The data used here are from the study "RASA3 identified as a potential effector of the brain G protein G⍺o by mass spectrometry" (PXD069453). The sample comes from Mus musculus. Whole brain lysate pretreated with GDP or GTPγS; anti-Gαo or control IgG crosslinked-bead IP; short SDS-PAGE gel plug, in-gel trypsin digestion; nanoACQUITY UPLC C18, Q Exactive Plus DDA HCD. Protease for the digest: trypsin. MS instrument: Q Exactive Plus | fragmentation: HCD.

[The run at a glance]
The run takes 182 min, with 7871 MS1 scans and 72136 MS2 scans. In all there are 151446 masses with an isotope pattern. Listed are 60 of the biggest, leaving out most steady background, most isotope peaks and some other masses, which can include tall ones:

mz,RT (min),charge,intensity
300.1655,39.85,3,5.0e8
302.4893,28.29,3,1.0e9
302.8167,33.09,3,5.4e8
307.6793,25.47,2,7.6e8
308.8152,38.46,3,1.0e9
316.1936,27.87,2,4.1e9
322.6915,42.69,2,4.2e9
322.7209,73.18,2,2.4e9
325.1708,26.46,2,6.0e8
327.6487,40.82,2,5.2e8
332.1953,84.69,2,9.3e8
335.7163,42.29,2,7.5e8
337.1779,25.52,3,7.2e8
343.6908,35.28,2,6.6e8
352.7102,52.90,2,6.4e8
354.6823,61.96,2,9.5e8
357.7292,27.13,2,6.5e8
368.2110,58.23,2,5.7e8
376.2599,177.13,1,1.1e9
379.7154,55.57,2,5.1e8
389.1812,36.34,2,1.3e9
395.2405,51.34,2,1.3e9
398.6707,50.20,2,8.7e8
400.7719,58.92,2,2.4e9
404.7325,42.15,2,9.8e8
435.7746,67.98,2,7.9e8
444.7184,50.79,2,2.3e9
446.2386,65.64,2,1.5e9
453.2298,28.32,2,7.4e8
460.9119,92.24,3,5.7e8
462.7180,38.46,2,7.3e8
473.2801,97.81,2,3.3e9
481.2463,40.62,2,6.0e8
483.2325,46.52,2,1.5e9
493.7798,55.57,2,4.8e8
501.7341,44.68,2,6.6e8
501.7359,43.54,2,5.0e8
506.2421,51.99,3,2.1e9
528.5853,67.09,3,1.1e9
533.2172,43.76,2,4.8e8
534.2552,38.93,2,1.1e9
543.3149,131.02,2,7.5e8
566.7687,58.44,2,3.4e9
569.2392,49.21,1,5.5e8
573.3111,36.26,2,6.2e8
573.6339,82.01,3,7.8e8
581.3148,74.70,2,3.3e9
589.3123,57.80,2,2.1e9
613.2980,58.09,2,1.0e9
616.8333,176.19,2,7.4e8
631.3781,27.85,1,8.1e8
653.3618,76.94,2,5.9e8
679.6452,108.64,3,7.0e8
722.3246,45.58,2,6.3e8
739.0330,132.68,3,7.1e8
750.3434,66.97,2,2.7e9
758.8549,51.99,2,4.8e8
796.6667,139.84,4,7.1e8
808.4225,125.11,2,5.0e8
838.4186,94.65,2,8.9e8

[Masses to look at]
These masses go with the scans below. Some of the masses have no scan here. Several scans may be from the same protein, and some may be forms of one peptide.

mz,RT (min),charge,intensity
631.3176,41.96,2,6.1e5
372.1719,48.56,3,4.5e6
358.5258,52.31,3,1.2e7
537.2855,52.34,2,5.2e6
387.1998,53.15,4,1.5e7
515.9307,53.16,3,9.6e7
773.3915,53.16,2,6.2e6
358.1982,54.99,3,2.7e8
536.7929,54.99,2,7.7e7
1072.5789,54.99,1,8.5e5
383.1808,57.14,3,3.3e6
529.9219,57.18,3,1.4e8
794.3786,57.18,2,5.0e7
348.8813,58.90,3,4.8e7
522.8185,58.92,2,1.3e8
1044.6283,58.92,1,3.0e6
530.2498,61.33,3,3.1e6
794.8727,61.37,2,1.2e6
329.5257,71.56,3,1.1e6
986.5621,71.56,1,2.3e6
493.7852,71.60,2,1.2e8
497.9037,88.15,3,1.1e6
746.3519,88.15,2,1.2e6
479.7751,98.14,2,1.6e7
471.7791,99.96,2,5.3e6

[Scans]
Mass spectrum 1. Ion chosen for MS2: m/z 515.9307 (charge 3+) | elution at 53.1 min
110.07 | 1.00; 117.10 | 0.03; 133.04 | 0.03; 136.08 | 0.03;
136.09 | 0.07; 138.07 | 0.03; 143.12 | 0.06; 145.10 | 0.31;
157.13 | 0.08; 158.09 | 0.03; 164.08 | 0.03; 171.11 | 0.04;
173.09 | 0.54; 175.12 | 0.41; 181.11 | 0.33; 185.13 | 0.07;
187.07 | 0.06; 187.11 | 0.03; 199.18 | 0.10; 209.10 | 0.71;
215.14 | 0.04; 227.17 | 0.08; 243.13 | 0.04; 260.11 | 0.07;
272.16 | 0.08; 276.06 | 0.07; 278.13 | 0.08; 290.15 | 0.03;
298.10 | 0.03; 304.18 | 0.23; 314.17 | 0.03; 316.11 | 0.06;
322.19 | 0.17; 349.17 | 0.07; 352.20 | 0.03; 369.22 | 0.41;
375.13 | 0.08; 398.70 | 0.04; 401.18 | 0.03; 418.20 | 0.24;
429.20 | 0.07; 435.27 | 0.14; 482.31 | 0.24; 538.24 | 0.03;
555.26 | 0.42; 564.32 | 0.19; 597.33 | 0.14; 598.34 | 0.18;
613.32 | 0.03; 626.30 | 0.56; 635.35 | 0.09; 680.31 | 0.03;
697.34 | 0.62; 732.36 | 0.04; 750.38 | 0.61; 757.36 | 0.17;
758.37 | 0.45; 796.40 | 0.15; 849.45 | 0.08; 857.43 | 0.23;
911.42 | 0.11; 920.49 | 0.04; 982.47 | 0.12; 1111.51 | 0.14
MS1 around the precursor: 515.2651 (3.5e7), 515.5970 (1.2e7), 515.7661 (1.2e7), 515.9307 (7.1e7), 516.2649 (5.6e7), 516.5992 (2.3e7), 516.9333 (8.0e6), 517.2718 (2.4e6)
ID: HALLEADVAAHQDR [99%]
Source protein: Spectrin alpha chain, non-erythrocytic 1 (Sptan1, P16546)
Annotated peaks: imm. H at 110.07; VA-CO internal at 143.12; AL-CO internal at 157.13; y1-NH3 at 158.09; VA internal at 171.11; y1 at 175.12; a2 at 181.11; AL internal at 185.13; AD internal at 187.07; LL-CO internal at 199.18; b2 at 209.10; LE-CO internal at 215.14; LL internal at 227.17; LE internal at 243.13; y4++ at 278.13; y2 at 290.15; EAD-H2O internal at 298.10; b3-H2O at 304.18; LEA internal at 314.17; EAD internal at 316.11; b3 at 322.19; y6++ at 349.17; y7++ at 398.70; y3-NH3 at 401.18; y3 at 418.20; LEAD internal at 429.20; b4 at 435.27; y4-NH3 at 538.24; y4 at 555.26; b5 at 564.32; y5 at 626.30; b6 at 635.35; y6-NH3 at 680.31; y6 at 697.34; b7-H2O at 732.36; b7 at 750.38; y7 at 796.40; b8 at 849.45; y8 at 911.42; b9 at 920.49; y9 at 982.47; y10 at 1111.51
Looks chimeric with: TAVC(cam)DIPPR, 2+, precursor 514.76. Ions: b2 at 173.09; y3 at 369.22; y4 at 482.31; y5 at 597.33; y6 at 757.36

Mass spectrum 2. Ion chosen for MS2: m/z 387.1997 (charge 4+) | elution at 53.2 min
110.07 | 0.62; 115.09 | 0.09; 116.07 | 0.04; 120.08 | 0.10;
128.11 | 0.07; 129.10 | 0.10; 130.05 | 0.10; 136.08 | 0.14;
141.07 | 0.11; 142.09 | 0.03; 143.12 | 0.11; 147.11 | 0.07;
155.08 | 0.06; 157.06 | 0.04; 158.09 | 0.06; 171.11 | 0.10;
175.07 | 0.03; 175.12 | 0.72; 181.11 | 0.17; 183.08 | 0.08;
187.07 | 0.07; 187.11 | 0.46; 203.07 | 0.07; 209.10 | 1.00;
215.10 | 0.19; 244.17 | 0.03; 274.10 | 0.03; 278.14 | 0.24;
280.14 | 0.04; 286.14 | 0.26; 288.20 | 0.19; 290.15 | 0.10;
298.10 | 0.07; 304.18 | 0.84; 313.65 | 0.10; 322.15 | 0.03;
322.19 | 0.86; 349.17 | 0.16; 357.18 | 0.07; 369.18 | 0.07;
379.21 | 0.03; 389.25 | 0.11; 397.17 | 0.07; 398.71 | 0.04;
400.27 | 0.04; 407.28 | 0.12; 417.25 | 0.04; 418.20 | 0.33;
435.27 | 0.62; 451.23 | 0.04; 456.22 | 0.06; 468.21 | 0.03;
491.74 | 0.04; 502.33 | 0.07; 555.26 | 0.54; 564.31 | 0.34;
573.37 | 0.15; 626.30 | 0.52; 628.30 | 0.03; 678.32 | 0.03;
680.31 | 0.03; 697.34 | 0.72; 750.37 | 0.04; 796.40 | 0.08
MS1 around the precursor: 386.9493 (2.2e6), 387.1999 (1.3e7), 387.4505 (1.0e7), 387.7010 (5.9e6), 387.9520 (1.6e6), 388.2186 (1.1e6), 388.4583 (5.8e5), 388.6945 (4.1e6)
Same neutral mass as scan 1, in a different charge state and at about the same time. Recurring here: that scan's y3, y4, y4++, y5, y6, y6++, y7 and y7++.
ID: HALLEADVAAHQDR [99%]
Source protein: Spectrin alpha chain, non-erythrocytic 1 (Sptan1, P16546)
Annotated peaks: imm. H at 110.07; VA-CO internal at 143.12; y1-NH3 at 158.09; VA internal at 171.11; y1 at 175.12; a2 at 181.11; AD internal at 187.07; DV-CO internal at 187.11; b2 at 209.10; DV internal at 215.10; y4++ at 278.14; AAH internal at 280.14; ADV internal at 286.14; y2 at 290.15; b3-H2O at 304.18; y5++ at 313.65; b3 at 322.19; y6++ at 349.17; ADVA internal at 357.18; VAAH internal at 379.21; y7++ at 398.71; a4 at 407.28; y3 at 418.20; b4 at 435.27; y8++ at 456.22; y9++ at 491.74; y4 at 555.26; b5 at 564.31; y5 at 626.30; y6-NH3 at 680.31; y6 at 697.34; b7 at 750.37; y7 at 796.40

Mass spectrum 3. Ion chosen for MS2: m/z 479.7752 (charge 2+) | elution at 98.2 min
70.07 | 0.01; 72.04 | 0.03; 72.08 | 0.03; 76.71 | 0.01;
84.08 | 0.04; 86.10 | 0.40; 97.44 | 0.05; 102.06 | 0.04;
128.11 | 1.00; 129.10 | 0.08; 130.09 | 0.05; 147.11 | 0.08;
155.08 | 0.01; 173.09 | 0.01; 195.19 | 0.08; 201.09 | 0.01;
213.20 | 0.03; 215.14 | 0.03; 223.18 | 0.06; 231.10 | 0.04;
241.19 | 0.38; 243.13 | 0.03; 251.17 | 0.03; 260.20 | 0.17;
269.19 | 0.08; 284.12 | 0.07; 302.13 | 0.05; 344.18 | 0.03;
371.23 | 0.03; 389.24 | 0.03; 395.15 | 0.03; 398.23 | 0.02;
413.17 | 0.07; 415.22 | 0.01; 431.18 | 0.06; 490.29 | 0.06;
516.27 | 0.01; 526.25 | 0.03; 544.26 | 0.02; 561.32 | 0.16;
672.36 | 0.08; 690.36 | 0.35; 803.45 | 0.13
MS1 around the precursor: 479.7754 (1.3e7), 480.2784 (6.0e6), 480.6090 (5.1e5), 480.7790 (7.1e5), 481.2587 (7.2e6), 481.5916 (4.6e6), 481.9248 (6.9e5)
ID: (ac)-LLEATELK [85%]
Source protein: Spectrin alpha chain, non-erythrocytic 1 (Sptan1, P16546)
Annotated peaks: imm. K-NH3 at 84.08; imm. L/I at 86.10; imm. E at 102.06; a1 at 128.11; y1-H2O at 129.10; y1-NH3 at 130.09; y1 at 147.11; AT-H2O internal at 155.08; AT internal at 173.09; EA internal at 201.09; LE-CO internal at 215.14; TE internal at 231.10; a2 at 241.19; LE internal at 243.13; b2-H2O at 251.17; y2 at 260.20; b2 at 269.19; EAT-H2O internal at 284.12; EAT internal at 302.13; TEL internal at 344.18; y3-H2O at 371.23; y3 at 389.24; b3 at 398.23; LEAT internal at 415.22; EATE internal at 431.18; y4 at 490.29; y5 at 561.32; y6-H2O at 672.36; y6 at 690.36; y7 at 803.45

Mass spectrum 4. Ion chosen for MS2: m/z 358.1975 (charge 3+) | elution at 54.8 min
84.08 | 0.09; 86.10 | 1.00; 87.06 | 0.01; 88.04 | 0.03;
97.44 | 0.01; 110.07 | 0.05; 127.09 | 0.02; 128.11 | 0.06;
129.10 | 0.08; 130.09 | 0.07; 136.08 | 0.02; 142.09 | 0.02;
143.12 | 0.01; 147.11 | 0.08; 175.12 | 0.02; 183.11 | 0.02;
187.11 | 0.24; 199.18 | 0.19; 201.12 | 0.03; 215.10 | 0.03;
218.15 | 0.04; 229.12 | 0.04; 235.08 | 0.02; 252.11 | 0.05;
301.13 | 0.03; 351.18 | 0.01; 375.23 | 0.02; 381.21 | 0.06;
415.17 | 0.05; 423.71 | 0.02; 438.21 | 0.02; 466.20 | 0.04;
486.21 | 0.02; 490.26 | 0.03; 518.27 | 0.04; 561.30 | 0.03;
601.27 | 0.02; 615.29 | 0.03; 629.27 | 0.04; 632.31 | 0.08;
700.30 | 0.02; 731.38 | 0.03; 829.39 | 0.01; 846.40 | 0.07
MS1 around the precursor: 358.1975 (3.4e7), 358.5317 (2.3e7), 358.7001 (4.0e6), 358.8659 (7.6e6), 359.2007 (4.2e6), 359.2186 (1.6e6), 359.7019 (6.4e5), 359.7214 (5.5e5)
ID: LIDVNHYAK [99%]
Source protein: Spectrin alpha chain, non-erythrocytic 1 (Sptan1, P16546)
Annotated peaks: imm. K-NH3 at 84.08; imm. L/I at 86.10; imm. N at 87.06; imm. D at 88.04; imm. H at 110.07; y1-H2O at 129.10; y1-NH3 at 130.09; imm. Y at 136.08; y1 at 147.11; DV-CO internal at 187.11; a2 at 199.18; y2-NH3 at 201.12; DV internal at 215.10; y2 at 218.15; ID internal at 229.12; NH internal at 252.11; HY internal at 301.13; VNH internal at 351.18; y3 at 381.21; NHY internal at 415.17; y7++ at 423.71; DVNH internal at 466.20; NHYA internal at 486.21; y4 at 518.27; y5-NH3 at 615.29; y5 at 632.31; y6 at 731.38; y7-NH3 at 829.39; y7 at 846.40

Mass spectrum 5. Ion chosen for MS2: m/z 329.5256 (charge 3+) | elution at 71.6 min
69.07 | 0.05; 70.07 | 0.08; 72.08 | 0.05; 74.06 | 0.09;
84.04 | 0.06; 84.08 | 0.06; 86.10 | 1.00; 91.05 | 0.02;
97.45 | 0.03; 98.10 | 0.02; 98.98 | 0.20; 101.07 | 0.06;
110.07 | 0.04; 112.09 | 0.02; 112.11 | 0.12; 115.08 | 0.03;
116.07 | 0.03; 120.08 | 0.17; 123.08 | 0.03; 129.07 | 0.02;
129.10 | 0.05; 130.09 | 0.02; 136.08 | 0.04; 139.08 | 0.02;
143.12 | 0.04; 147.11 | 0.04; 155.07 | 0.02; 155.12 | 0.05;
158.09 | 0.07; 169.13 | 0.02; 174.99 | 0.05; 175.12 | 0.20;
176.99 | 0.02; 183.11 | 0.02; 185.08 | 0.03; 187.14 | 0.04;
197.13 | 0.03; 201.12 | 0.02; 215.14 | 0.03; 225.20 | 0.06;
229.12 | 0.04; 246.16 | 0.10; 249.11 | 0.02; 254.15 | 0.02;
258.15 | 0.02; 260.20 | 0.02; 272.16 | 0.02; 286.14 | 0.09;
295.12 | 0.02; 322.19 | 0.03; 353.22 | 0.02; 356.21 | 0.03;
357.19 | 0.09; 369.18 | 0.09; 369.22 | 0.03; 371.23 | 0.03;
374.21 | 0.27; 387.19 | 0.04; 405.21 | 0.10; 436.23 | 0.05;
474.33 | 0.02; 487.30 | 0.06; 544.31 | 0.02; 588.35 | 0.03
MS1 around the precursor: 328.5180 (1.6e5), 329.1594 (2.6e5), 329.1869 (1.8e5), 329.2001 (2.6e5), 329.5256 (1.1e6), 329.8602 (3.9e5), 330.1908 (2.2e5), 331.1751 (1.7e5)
ID: IDGITIQAR [99%]
Source protein: Spectrin alpha chain, non-erythrocytic 1 (Sptan1, P16546)
Annotated peaks: imm. T at 74.06; imm. Q-NH3 at 84.04; imm. L/I at 86.10; imm. Q at 101.07; imm. R-NH3 at 112.09; y1-NH3 at 158.09; y1 at 175.12; IT-CO internal at 187.14; IT-H2O internal at 197.13; a2 at 201.12; IT internal at 215.14; b2 at 229.12; y2 at 246.16; GIT-H2O internal at 254.15; a3 at 258.15; GIT internal at 272.16; b3 at 286.14; y3-H2O at 356.21; y3-NH3 at 357.19; y3 at 374.21; DGIT internal at 387.19; y4 at 487.30; y5 at 588.35

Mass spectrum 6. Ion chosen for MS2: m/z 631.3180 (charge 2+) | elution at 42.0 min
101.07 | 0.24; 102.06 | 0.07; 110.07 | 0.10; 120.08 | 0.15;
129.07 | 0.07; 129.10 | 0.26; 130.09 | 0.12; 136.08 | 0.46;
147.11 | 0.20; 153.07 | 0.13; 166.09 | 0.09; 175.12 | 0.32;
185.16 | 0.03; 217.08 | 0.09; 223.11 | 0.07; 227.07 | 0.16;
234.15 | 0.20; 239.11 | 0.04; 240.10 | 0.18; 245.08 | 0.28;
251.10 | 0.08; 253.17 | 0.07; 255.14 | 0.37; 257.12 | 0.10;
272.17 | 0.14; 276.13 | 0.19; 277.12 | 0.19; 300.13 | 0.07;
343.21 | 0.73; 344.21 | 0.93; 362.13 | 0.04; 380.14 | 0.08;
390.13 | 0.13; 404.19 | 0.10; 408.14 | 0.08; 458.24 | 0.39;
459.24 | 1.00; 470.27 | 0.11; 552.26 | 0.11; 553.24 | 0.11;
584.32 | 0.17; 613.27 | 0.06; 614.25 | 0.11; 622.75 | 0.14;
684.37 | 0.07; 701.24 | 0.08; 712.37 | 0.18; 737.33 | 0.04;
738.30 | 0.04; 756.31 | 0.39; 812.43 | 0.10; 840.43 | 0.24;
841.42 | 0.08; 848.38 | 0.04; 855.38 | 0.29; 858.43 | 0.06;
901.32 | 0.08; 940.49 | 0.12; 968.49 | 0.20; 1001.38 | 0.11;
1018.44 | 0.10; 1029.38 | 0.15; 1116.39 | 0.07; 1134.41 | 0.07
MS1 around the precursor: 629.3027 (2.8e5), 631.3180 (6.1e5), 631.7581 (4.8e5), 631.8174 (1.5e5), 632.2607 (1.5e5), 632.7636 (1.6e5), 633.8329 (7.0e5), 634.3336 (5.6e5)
ID: LREANQQQQF [90%]
Source protein: Spectrin alpha chain, non-erythrocytic 1 (Sptan1, P16546)
Annotated peaks: imm. Q at 101.07; imm. E at 102.06; imm. F at 120.08; y1 at 166.09; b2-NH3 at 253.17; y2-H2O at 276.13; y2-NH3 at 277.12; y3-H2O at 404.19; b4 at 470.27; b5 at 584.32; b6 at 712.37; a7 at 812.43; b7 at 840.43; a8 at 940.49; b8 at 968.49

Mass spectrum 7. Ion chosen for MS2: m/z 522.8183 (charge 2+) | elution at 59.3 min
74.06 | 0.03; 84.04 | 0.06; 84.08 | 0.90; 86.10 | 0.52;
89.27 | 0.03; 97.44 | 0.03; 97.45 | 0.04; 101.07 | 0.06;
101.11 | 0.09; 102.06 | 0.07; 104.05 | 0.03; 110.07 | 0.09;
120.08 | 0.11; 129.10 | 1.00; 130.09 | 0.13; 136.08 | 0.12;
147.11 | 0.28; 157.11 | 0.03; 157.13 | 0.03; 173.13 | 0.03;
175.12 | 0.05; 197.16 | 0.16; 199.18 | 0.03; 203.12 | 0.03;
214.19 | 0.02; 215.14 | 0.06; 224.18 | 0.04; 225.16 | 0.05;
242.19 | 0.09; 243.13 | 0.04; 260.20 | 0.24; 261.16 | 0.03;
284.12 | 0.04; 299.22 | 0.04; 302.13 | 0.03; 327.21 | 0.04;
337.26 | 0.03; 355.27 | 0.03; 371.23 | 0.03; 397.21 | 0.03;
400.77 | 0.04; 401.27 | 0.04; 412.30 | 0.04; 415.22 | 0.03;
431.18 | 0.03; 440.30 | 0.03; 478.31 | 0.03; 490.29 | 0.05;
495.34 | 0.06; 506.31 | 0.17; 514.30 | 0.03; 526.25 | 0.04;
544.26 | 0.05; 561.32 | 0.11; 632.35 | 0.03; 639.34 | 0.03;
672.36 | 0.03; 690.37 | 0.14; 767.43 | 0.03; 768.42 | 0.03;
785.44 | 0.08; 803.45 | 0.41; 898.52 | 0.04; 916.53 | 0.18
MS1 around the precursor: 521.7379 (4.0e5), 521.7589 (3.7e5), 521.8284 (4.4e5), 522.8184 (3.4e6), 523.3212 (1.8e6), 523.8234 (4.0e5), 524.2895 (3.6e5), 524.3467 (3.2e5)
Compared with scan 3, this peptide measures about 86.09 Da heavier. The peaks in common include scan 3's y1, y2, y4, y5, y6 and y7. Shifted by that mass: that scan's b2 to 355.27 (b3 here).
ID: KLLEATELK [99%]
Source protein: Spectrin alpha chain, non-erythrocytic 1 (Sptan1, P16546)
Annotated peaks: imm. T at 74.06; imm. E-H2O at 84.04; imm. K-NH3 at 84.08; imm. L/I at 86.10; a1 at 101.11; imm. E at 102.06; y1-H2O at 129.10; y1-NH3 at 130.09; y1 at 147.11; a2 at 214.19; LE-CO internal at 215.14; b2-H2O at 224.18; b2-NH3 at 225.16; b2 at 242.19; LE internal at 243.13; y2 at 260.20; EAT-H2O internal at 284.12; EAT internal at 302.13; b3-H2O at 337.26; b3 at 355.27; y3-H2O at 371.23; LEAT internal at 415.22; EATE internal at 431.18; y4 at 490.29; parent-NH3++ at 514.30; y5 at 561.32; y6-H2O at 672.36; y6 at 690.37; b7-H2O at 767.43; b7 at 785.44; y7 at 803.45; b8 at 898.52; y8 at 916.53

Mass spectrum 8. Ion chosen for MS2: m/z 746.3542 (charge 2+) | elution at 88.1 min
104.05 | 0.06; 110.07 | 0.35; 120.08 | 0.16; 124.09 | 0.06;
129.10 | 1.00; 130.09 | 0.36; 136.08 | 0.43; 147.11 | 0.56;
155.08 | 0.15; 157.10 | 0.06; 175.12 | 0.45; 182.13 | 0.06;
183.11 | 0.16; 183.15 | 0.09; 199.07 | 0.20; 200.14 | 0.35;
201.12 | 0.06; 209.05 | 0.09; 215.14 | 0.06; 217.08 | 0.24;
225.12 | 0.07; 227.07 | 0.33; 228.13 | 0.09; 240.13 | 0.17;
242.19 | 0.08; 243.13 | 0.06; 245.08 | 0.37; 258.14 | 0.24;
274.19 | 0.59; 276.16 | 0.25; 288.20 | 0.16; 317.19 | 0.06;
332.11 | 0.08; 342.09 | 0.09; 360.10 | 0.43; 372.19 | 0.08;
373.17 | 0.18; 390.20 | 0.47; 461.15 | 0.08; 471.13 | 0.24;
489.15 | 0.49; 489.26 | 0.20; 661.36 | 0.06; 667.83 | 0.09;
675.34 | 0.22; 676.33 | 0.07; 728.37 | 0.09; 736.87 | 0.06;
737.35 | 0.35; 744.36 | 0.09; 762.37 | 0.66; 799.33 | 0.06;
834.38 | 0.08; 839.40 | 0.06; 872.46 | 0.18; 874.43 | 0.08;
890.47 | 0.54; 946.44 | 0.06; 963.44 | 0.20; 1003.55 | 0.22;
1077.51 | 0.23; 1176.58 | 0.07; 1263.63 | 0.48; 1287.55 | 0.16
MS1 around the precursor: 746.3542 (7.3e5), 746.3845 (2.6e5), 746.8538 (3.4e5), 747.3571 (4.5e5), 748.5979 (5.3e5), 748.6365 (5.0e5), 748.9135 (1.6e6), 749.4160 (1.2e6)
ID: (ac)-DSDELKSWVNEK [85%]
Source protein: Spectrin alpha chain, non-erythrocytic 1 (Sptan1, P16546)
Annotated peaks: y1-H2O at 129.10; y1-NH3 at 130.09; y1 at 147.11; EL-CO internal at 215.14; a2 at 217.08; EL-H2O internal at 225.12; b2-H2O at 227.07; LK internal at 242.19; EL internal at 243.13; b2 at 245.08; y2-H2O at 258.14; y2 at 276.16; a3 at 332.11; b3-H2O at 342.09; b3 at 360.10; y3-H2O at 372.19; y3-NH3 at 373.17; y3 at 390.20; a4 at 461.15; b4-H2O at 471.13; b4 at 489.15; y4 at 489.26; y11++ at 667.83; y5 at 675.34; parent-H2O++ at 737.35; y6-H2O at 744.36; y6 at 762.37; y7-H2O at 872.46; y7 at 890.47; y8 at 1003.55

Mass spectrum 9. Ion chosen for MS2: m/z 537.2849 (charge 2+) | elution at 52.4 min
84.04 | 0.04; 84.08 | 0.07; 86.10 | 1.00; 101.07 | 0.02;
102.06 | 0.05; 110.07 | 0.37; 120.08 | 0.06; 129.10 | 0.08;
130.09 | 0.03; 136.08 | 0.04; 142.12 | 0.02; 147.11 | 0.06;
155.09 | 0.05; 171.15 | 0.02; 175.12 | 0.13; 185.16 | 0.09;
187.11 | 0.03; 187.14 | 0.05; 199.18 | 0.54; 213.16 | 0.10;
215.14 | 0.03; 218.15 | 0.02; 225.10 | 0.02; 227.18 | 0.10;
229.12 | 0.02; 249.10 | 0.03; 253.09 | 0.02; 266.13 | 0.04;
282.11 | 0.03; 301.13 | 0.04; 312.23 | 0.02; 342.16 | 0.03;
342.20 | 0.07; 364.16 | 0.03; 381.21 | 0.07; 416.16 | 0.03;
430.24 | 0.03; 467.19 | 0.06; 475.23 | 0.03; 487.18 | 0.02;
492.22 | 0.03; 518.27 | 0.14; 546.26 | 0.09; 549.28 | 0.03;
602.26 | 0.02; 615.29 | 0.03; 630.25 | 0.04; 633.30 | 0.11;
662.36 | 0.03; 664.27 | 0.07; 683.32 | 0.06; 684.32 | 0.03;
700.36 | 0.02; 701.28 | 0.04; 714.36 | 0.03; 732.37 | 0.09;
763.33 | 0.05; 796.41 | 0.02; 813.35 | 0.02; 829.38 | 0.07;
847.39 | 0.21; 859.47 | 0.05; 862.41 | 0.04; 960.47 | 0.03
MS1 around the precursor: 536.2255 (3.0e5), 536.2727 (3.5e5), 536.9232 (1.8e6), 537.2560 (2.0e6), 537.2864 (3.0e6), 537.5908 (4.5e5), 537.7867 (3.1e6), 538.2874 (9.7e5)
Relative to scan 4, this peptide measures about 0.98 Da heavier. Recurring here: that scan's y1, y2, y3 and y4. Shifted by that mass: that scan's y5 to 633.30, y6 to 732.37, y7 to 847.39.
ID: LIDVN(deam)HYAK [99%]
Source protein: Spectrin alpha chain, non-erythrocytic 1 (Sptan1, P16546)
Annotated peaks: imm. K-NH3 at 84.08; imm. L/I at 86.10; imm. H at 110.07; y1-H2O at 129.10; y1-NH3 at 130.09; imm. Y at 136.08; y1 at 147.11; a2 at 199.18; y2 at 218.15; N(deam)H-CO internal at 225.10; b2 at 227.18; ID internal at 229.12; N(deam)H internal at 253.09; HY internal at 301.13; b3 at 342.20; y3 at 381.21; N(deam)HY internal at 416.16; DVN(deam)H internal at 467.19; y4 at 518.27; y5 at 633.30; y6 at 732.37; y7-H2O at 829.38; y7 at 847.39; y8 at 960.47

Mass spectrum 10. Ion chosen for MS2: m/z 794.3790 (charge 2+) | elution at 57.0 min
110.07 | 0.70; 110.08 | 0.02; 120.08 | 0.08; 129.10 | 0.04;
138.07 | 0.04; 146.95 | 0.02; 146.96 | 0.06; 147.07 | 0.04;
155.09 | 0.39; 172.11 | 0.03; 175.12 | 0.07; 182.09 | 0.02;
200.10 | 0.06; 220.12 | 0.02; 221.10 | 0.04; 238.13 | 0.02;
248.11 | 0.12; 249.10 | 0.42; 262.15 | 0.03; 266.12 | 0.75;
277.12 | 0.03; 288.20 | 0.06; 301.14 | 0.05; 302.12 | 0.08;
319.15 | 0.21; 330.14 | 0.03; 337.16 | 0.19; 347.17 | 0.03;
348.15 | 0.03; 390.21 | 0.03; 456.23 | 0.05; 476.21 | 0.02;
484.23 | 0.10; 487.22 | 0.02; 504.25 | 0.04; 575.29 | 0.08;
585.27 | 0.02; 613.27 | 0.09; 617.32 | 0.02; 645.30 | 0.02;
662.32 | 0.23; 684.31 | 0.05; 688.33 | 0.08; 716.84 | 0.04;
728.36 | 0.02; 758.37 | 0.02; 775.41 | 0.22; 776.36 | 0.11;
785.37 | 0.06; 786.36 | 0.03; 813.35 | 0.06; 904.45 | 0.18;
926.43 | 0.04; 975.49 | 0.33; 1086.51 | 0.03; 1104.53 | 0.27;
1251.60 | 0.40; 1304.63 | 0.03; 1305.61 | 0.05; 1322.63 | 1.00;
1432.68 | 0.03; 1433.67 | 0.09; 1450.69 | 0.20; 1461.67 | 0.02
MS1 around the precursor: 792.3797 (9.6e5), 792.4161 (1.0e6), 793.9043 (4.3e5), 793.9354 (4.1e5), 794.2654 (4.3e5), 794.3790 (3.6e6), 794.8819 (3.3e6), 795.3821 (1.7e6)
ID: HQAFEAELSANQSR [99%]
Source protein: Spectrin alpha chain, non-erythrocytic 1 (Sptan1, P16546)
Annotated peaks: imm. H at 110.07; imm. F at 120.08; QA-CO internal at 172.11; y1 at 175.12; QA internal at 200.10; a2 at 238.13; b2-H2O at 248.11; b2-NH3 at 249.10; y2 at 262.15; b2 at 266.12; FE internal at 277.12; b3-H2O at 319.15; NQS internal at 330.14; b3 at 337.16; QAF internal at 347.17; AFE internal at 348.15; y3 at 390.21; a4 at 456.23; QAFE internal at 476.21; b4 at 484.23; y4-NH3 at 487.22; y4 at 504.25; y5 at 575.29; b5 at 613.27; y6 at 662.32; b6 at 684.31; y13-H2O++ at 716.84; y7-NH3 at 758.37; y7 at 775.41; parent-H2O++ at 785.37; b7 at 813.35; y8 at 904.45; b8 at 926.43; y9 at 975.49; y10-H2O at 1086.51; y10 at 1104.53; y11 at 1251.60; y12-H2O at 1304.63; y12-NH3 at 1305.61; y12 at 1322.63; y13-H2O at 1432.68; y13-NH3 at 1433.67; y13 at 1450.69

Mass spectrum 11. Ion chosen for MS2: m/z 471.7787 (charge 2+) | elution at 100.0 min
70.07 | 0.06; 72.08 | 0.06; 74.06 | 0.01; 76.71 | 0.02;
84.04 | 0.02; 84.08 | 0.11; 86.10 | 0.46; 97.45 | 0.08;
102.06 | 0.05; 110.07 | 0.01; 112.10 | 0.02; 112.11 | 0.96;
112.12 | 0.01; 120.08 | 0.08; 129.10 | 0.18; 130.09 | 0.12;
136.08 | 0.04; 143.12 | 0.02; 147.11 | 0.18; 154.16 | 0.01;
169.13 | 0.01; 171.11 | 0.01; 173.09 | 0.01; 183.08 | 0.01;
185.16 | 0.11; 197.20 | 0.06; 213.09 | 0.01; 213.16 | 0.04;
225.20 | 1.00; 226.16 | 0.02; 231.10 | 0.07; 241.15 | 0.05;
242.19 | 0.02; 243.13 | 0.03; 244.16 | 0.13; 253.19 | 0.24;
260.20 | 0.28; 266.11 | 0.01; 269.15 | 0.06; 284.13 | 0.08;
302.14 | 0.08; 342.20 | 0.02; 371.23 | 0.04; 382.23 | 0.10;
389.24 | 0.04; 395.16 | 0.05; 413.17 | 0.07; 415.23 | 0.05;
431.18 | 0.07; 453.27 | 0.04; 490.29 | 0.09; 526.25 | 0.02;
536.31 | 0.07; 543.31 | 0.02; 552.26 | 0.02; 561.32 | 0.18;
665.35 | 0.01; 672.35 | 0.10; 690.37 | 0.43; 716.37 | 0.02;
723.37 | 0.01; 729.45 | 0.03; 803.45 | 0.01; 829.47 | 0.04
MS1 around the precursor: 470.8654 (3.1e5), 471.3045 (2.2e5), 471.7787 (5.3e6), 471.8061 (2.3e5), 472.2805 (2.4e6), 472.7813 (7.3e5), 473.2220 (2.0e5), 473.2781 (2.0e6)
Against scan 3, this peptide measures about 15.99 Da lighter. Recurring here: that scan's y1, y2, y3, y4, y5, y6 and y7. Shifted by that mass: that scan's b2 to 253.19, b3 to 382.23.
ID: (+26)-LLEATELK [85%]
Source protein: Spectrin alpha chain, non-erythrocytic 1 (Sptan1, P16546)
Annotated peaks: imm. T at 74.06; imm. E-H2O at 84.04; imm. K-NH3 at 84.08; imm. L/I at 86.10; imm. E at 102.06; a1 at 112.11; y1-H2O at 129.10; y1-NH3 at 130.09; y1 at 147.11; AT internal at 173.09; TE-H2O internal at 213.09; a2 at 225.20; TE internal at 231.10; y2-H2O at 242.19; LE internal at 243.13; b2 at 253.19; y2 at 260.20; EAT-H2O internal at 284.13; EAT internal at 302.14; y3-H2O at 371.23; b3 at 382.23; y3 at 389.24; EATE internal at 431.18; b4 at 453.27; y4 at 490.29; b5-H2O at 536.31; y5-H2O at 543.31; y5 at 561.32; b6-H2O at 665.35; y6-H2O at 672.35; y6 at 690.37; y7 at 803.45

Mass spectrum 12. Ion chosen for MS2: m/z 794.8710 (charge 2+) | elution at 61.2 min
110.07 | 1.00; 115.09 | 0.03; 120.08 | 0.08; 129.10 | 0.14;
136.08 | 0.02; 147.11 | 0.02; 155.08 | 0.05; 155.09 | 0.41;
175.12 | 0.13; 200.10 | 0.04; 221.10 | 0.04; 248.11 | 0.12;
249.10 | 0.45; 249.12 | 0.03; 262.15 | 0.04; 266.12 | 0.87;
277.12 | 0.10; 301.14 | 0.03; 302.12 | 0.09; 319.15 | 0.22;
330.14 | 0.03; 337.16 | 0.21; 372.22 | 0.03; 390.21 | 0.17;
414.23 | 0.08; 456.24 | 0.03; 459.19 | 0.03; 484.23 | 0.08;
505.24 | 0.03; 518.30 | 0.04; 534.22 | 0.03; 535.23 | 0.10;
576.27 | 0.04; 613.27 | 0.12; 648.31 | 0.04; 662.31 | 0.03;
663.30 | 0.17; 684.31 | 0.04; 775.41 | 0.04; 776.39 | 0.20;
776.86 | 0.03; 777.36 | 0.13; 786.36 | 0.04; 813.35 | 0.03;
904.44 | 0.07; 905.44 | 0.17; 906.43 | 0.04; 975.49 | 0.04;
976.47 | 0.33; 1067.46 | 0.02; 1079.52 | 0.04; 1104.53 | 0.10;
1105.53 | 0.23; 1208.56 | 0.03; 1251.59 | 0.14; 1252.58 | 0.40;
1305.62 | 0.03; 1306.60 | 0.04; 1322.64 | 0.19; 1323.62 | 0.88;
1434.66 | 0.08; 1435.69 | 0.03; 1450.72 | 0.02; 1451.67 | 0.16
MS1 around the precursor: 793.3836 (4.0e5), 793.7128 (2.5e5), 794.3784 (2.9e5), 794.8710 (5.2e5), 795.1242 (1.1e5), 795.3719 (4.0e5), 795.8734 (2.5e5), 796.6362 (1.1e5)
Against scan 10, this peptide measures about 0.98 Da heavier. Recurring here: scan 10's b3, b4, b5, b6, b7, y1, y2 and y3. Shifted by that mass: that scan's y4 to 505.24, y5 to 576.27, y6 to 663.30, y7 to 776.39, y8 to 905.44.
ID: HQAFEAELSAN(deam)QSR [95%]; or HQAFEAELSANQ(deam)SR [5%]
The doubt is over which residue is modified.
Source protein: Spectrin alpha chain, non-erythrocytic 1 (Sptan1, P16546)
Annotated peaks, taking the likeliest candidate: imm. H at 110.07; imm. F at 120.08; y1 at 175.12; QA internal at 200.10; b2-H2O at 248.11; b2-NH3 at 249.10; FE-CO internal at 249.12; y2 at 262.15; b2 at 266.12; FE internal at 277.12; b3-H2O at 319.15; b3 at 337.16; y3 at 390.21; a4 at 456.24; b4 at 484.23; y4 at 505.24; y5 at 576.27; b5 at 613.27; y12++ at 662.31; y6 at 663.30; b6 at 684.31; y7 at 776.39; parent-NH3++ at 786.36; b7 at 813.35; y8 at 905.44; y9 at 976.47; b10-NH3 at 1067.46; y10 at 1105.53; y11 at 1252.58; y12-H2O at 1305.62; y12-NH3 at 1306.60; y12 at 1323.62; y13-NH3 at 1434.66; y13 at 1451.67

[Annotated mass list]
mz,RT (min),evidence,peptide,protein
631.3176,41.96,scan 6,LREANQQQQF,Sptan1
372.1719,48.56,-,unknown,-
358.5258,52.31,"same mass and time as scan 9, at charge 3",LIDVN(deam)HYAK,Sptan1
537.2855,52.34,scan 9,LIDVN(deam)HYAK,Sptan1
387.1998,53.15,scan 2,HALLEADVAAHQDR,Sptan1
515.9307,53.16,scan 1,HALLEADVAAHQDR,Sptan1
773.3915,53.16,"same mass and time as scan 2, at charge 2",HALLEADVAAHQDR,Sptan1
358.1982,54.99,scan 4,LIDVNHYAK,Sptan1
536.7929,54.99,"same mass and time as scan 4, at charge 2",LIDVNHYAK,Sptan1
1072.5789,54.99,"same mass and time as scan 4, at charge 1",LIDVNHYAK,Sptan1
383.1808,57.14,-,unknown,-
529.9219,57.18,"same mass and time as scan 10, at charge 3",HQAFEAELSANQSR,Sptan1
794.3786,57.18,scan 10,HQAFEAELSANQSR,Sptan1
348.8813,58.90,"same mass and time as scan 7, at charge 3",KLLEATELK,Sptan1
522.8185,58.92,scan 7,KLLEATELK,Sptan1
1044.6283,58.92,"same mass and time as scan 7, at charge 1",KLLEATELK,Sptan1
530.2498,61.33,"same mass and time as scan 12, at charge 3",HQAFEAELSAN(deam)QSR (site uncertain),Sptan1
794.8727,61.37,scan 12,HQAFEAELSAN(deam)QSR (site uncertain),Sptan1
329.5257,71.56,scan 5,IDGITIQAR,Sptan1
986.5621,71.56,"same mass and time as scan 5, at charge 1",IDGITIQAR,Sptan1
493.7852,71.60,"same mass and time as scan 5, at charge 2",IDGITIQAR,Sptan1
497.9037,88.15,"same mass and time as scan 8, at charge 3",(ac)-DSDELKSWVNEK,Sptan1
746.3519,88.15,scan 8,(ac)-DSDELKSWVNEK,Sptan1
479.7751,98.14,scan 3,(ac)-LLEATELK,Sptan1
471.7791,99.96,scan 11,(+26)-LLEATELK,Sptan1

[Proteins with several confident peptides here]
- Scans 1, 2, 3, 4, 5, 6, 7, 8, 9, 10, 11 and 12: 8 peptides of Spectrin alpha chain, non-erythrocytic 1 (Sptan1, P16546). These scans cover residues 581-592, 614-627, 638-646, 662-670, 674-683 and 720-742 of its 2472 residues.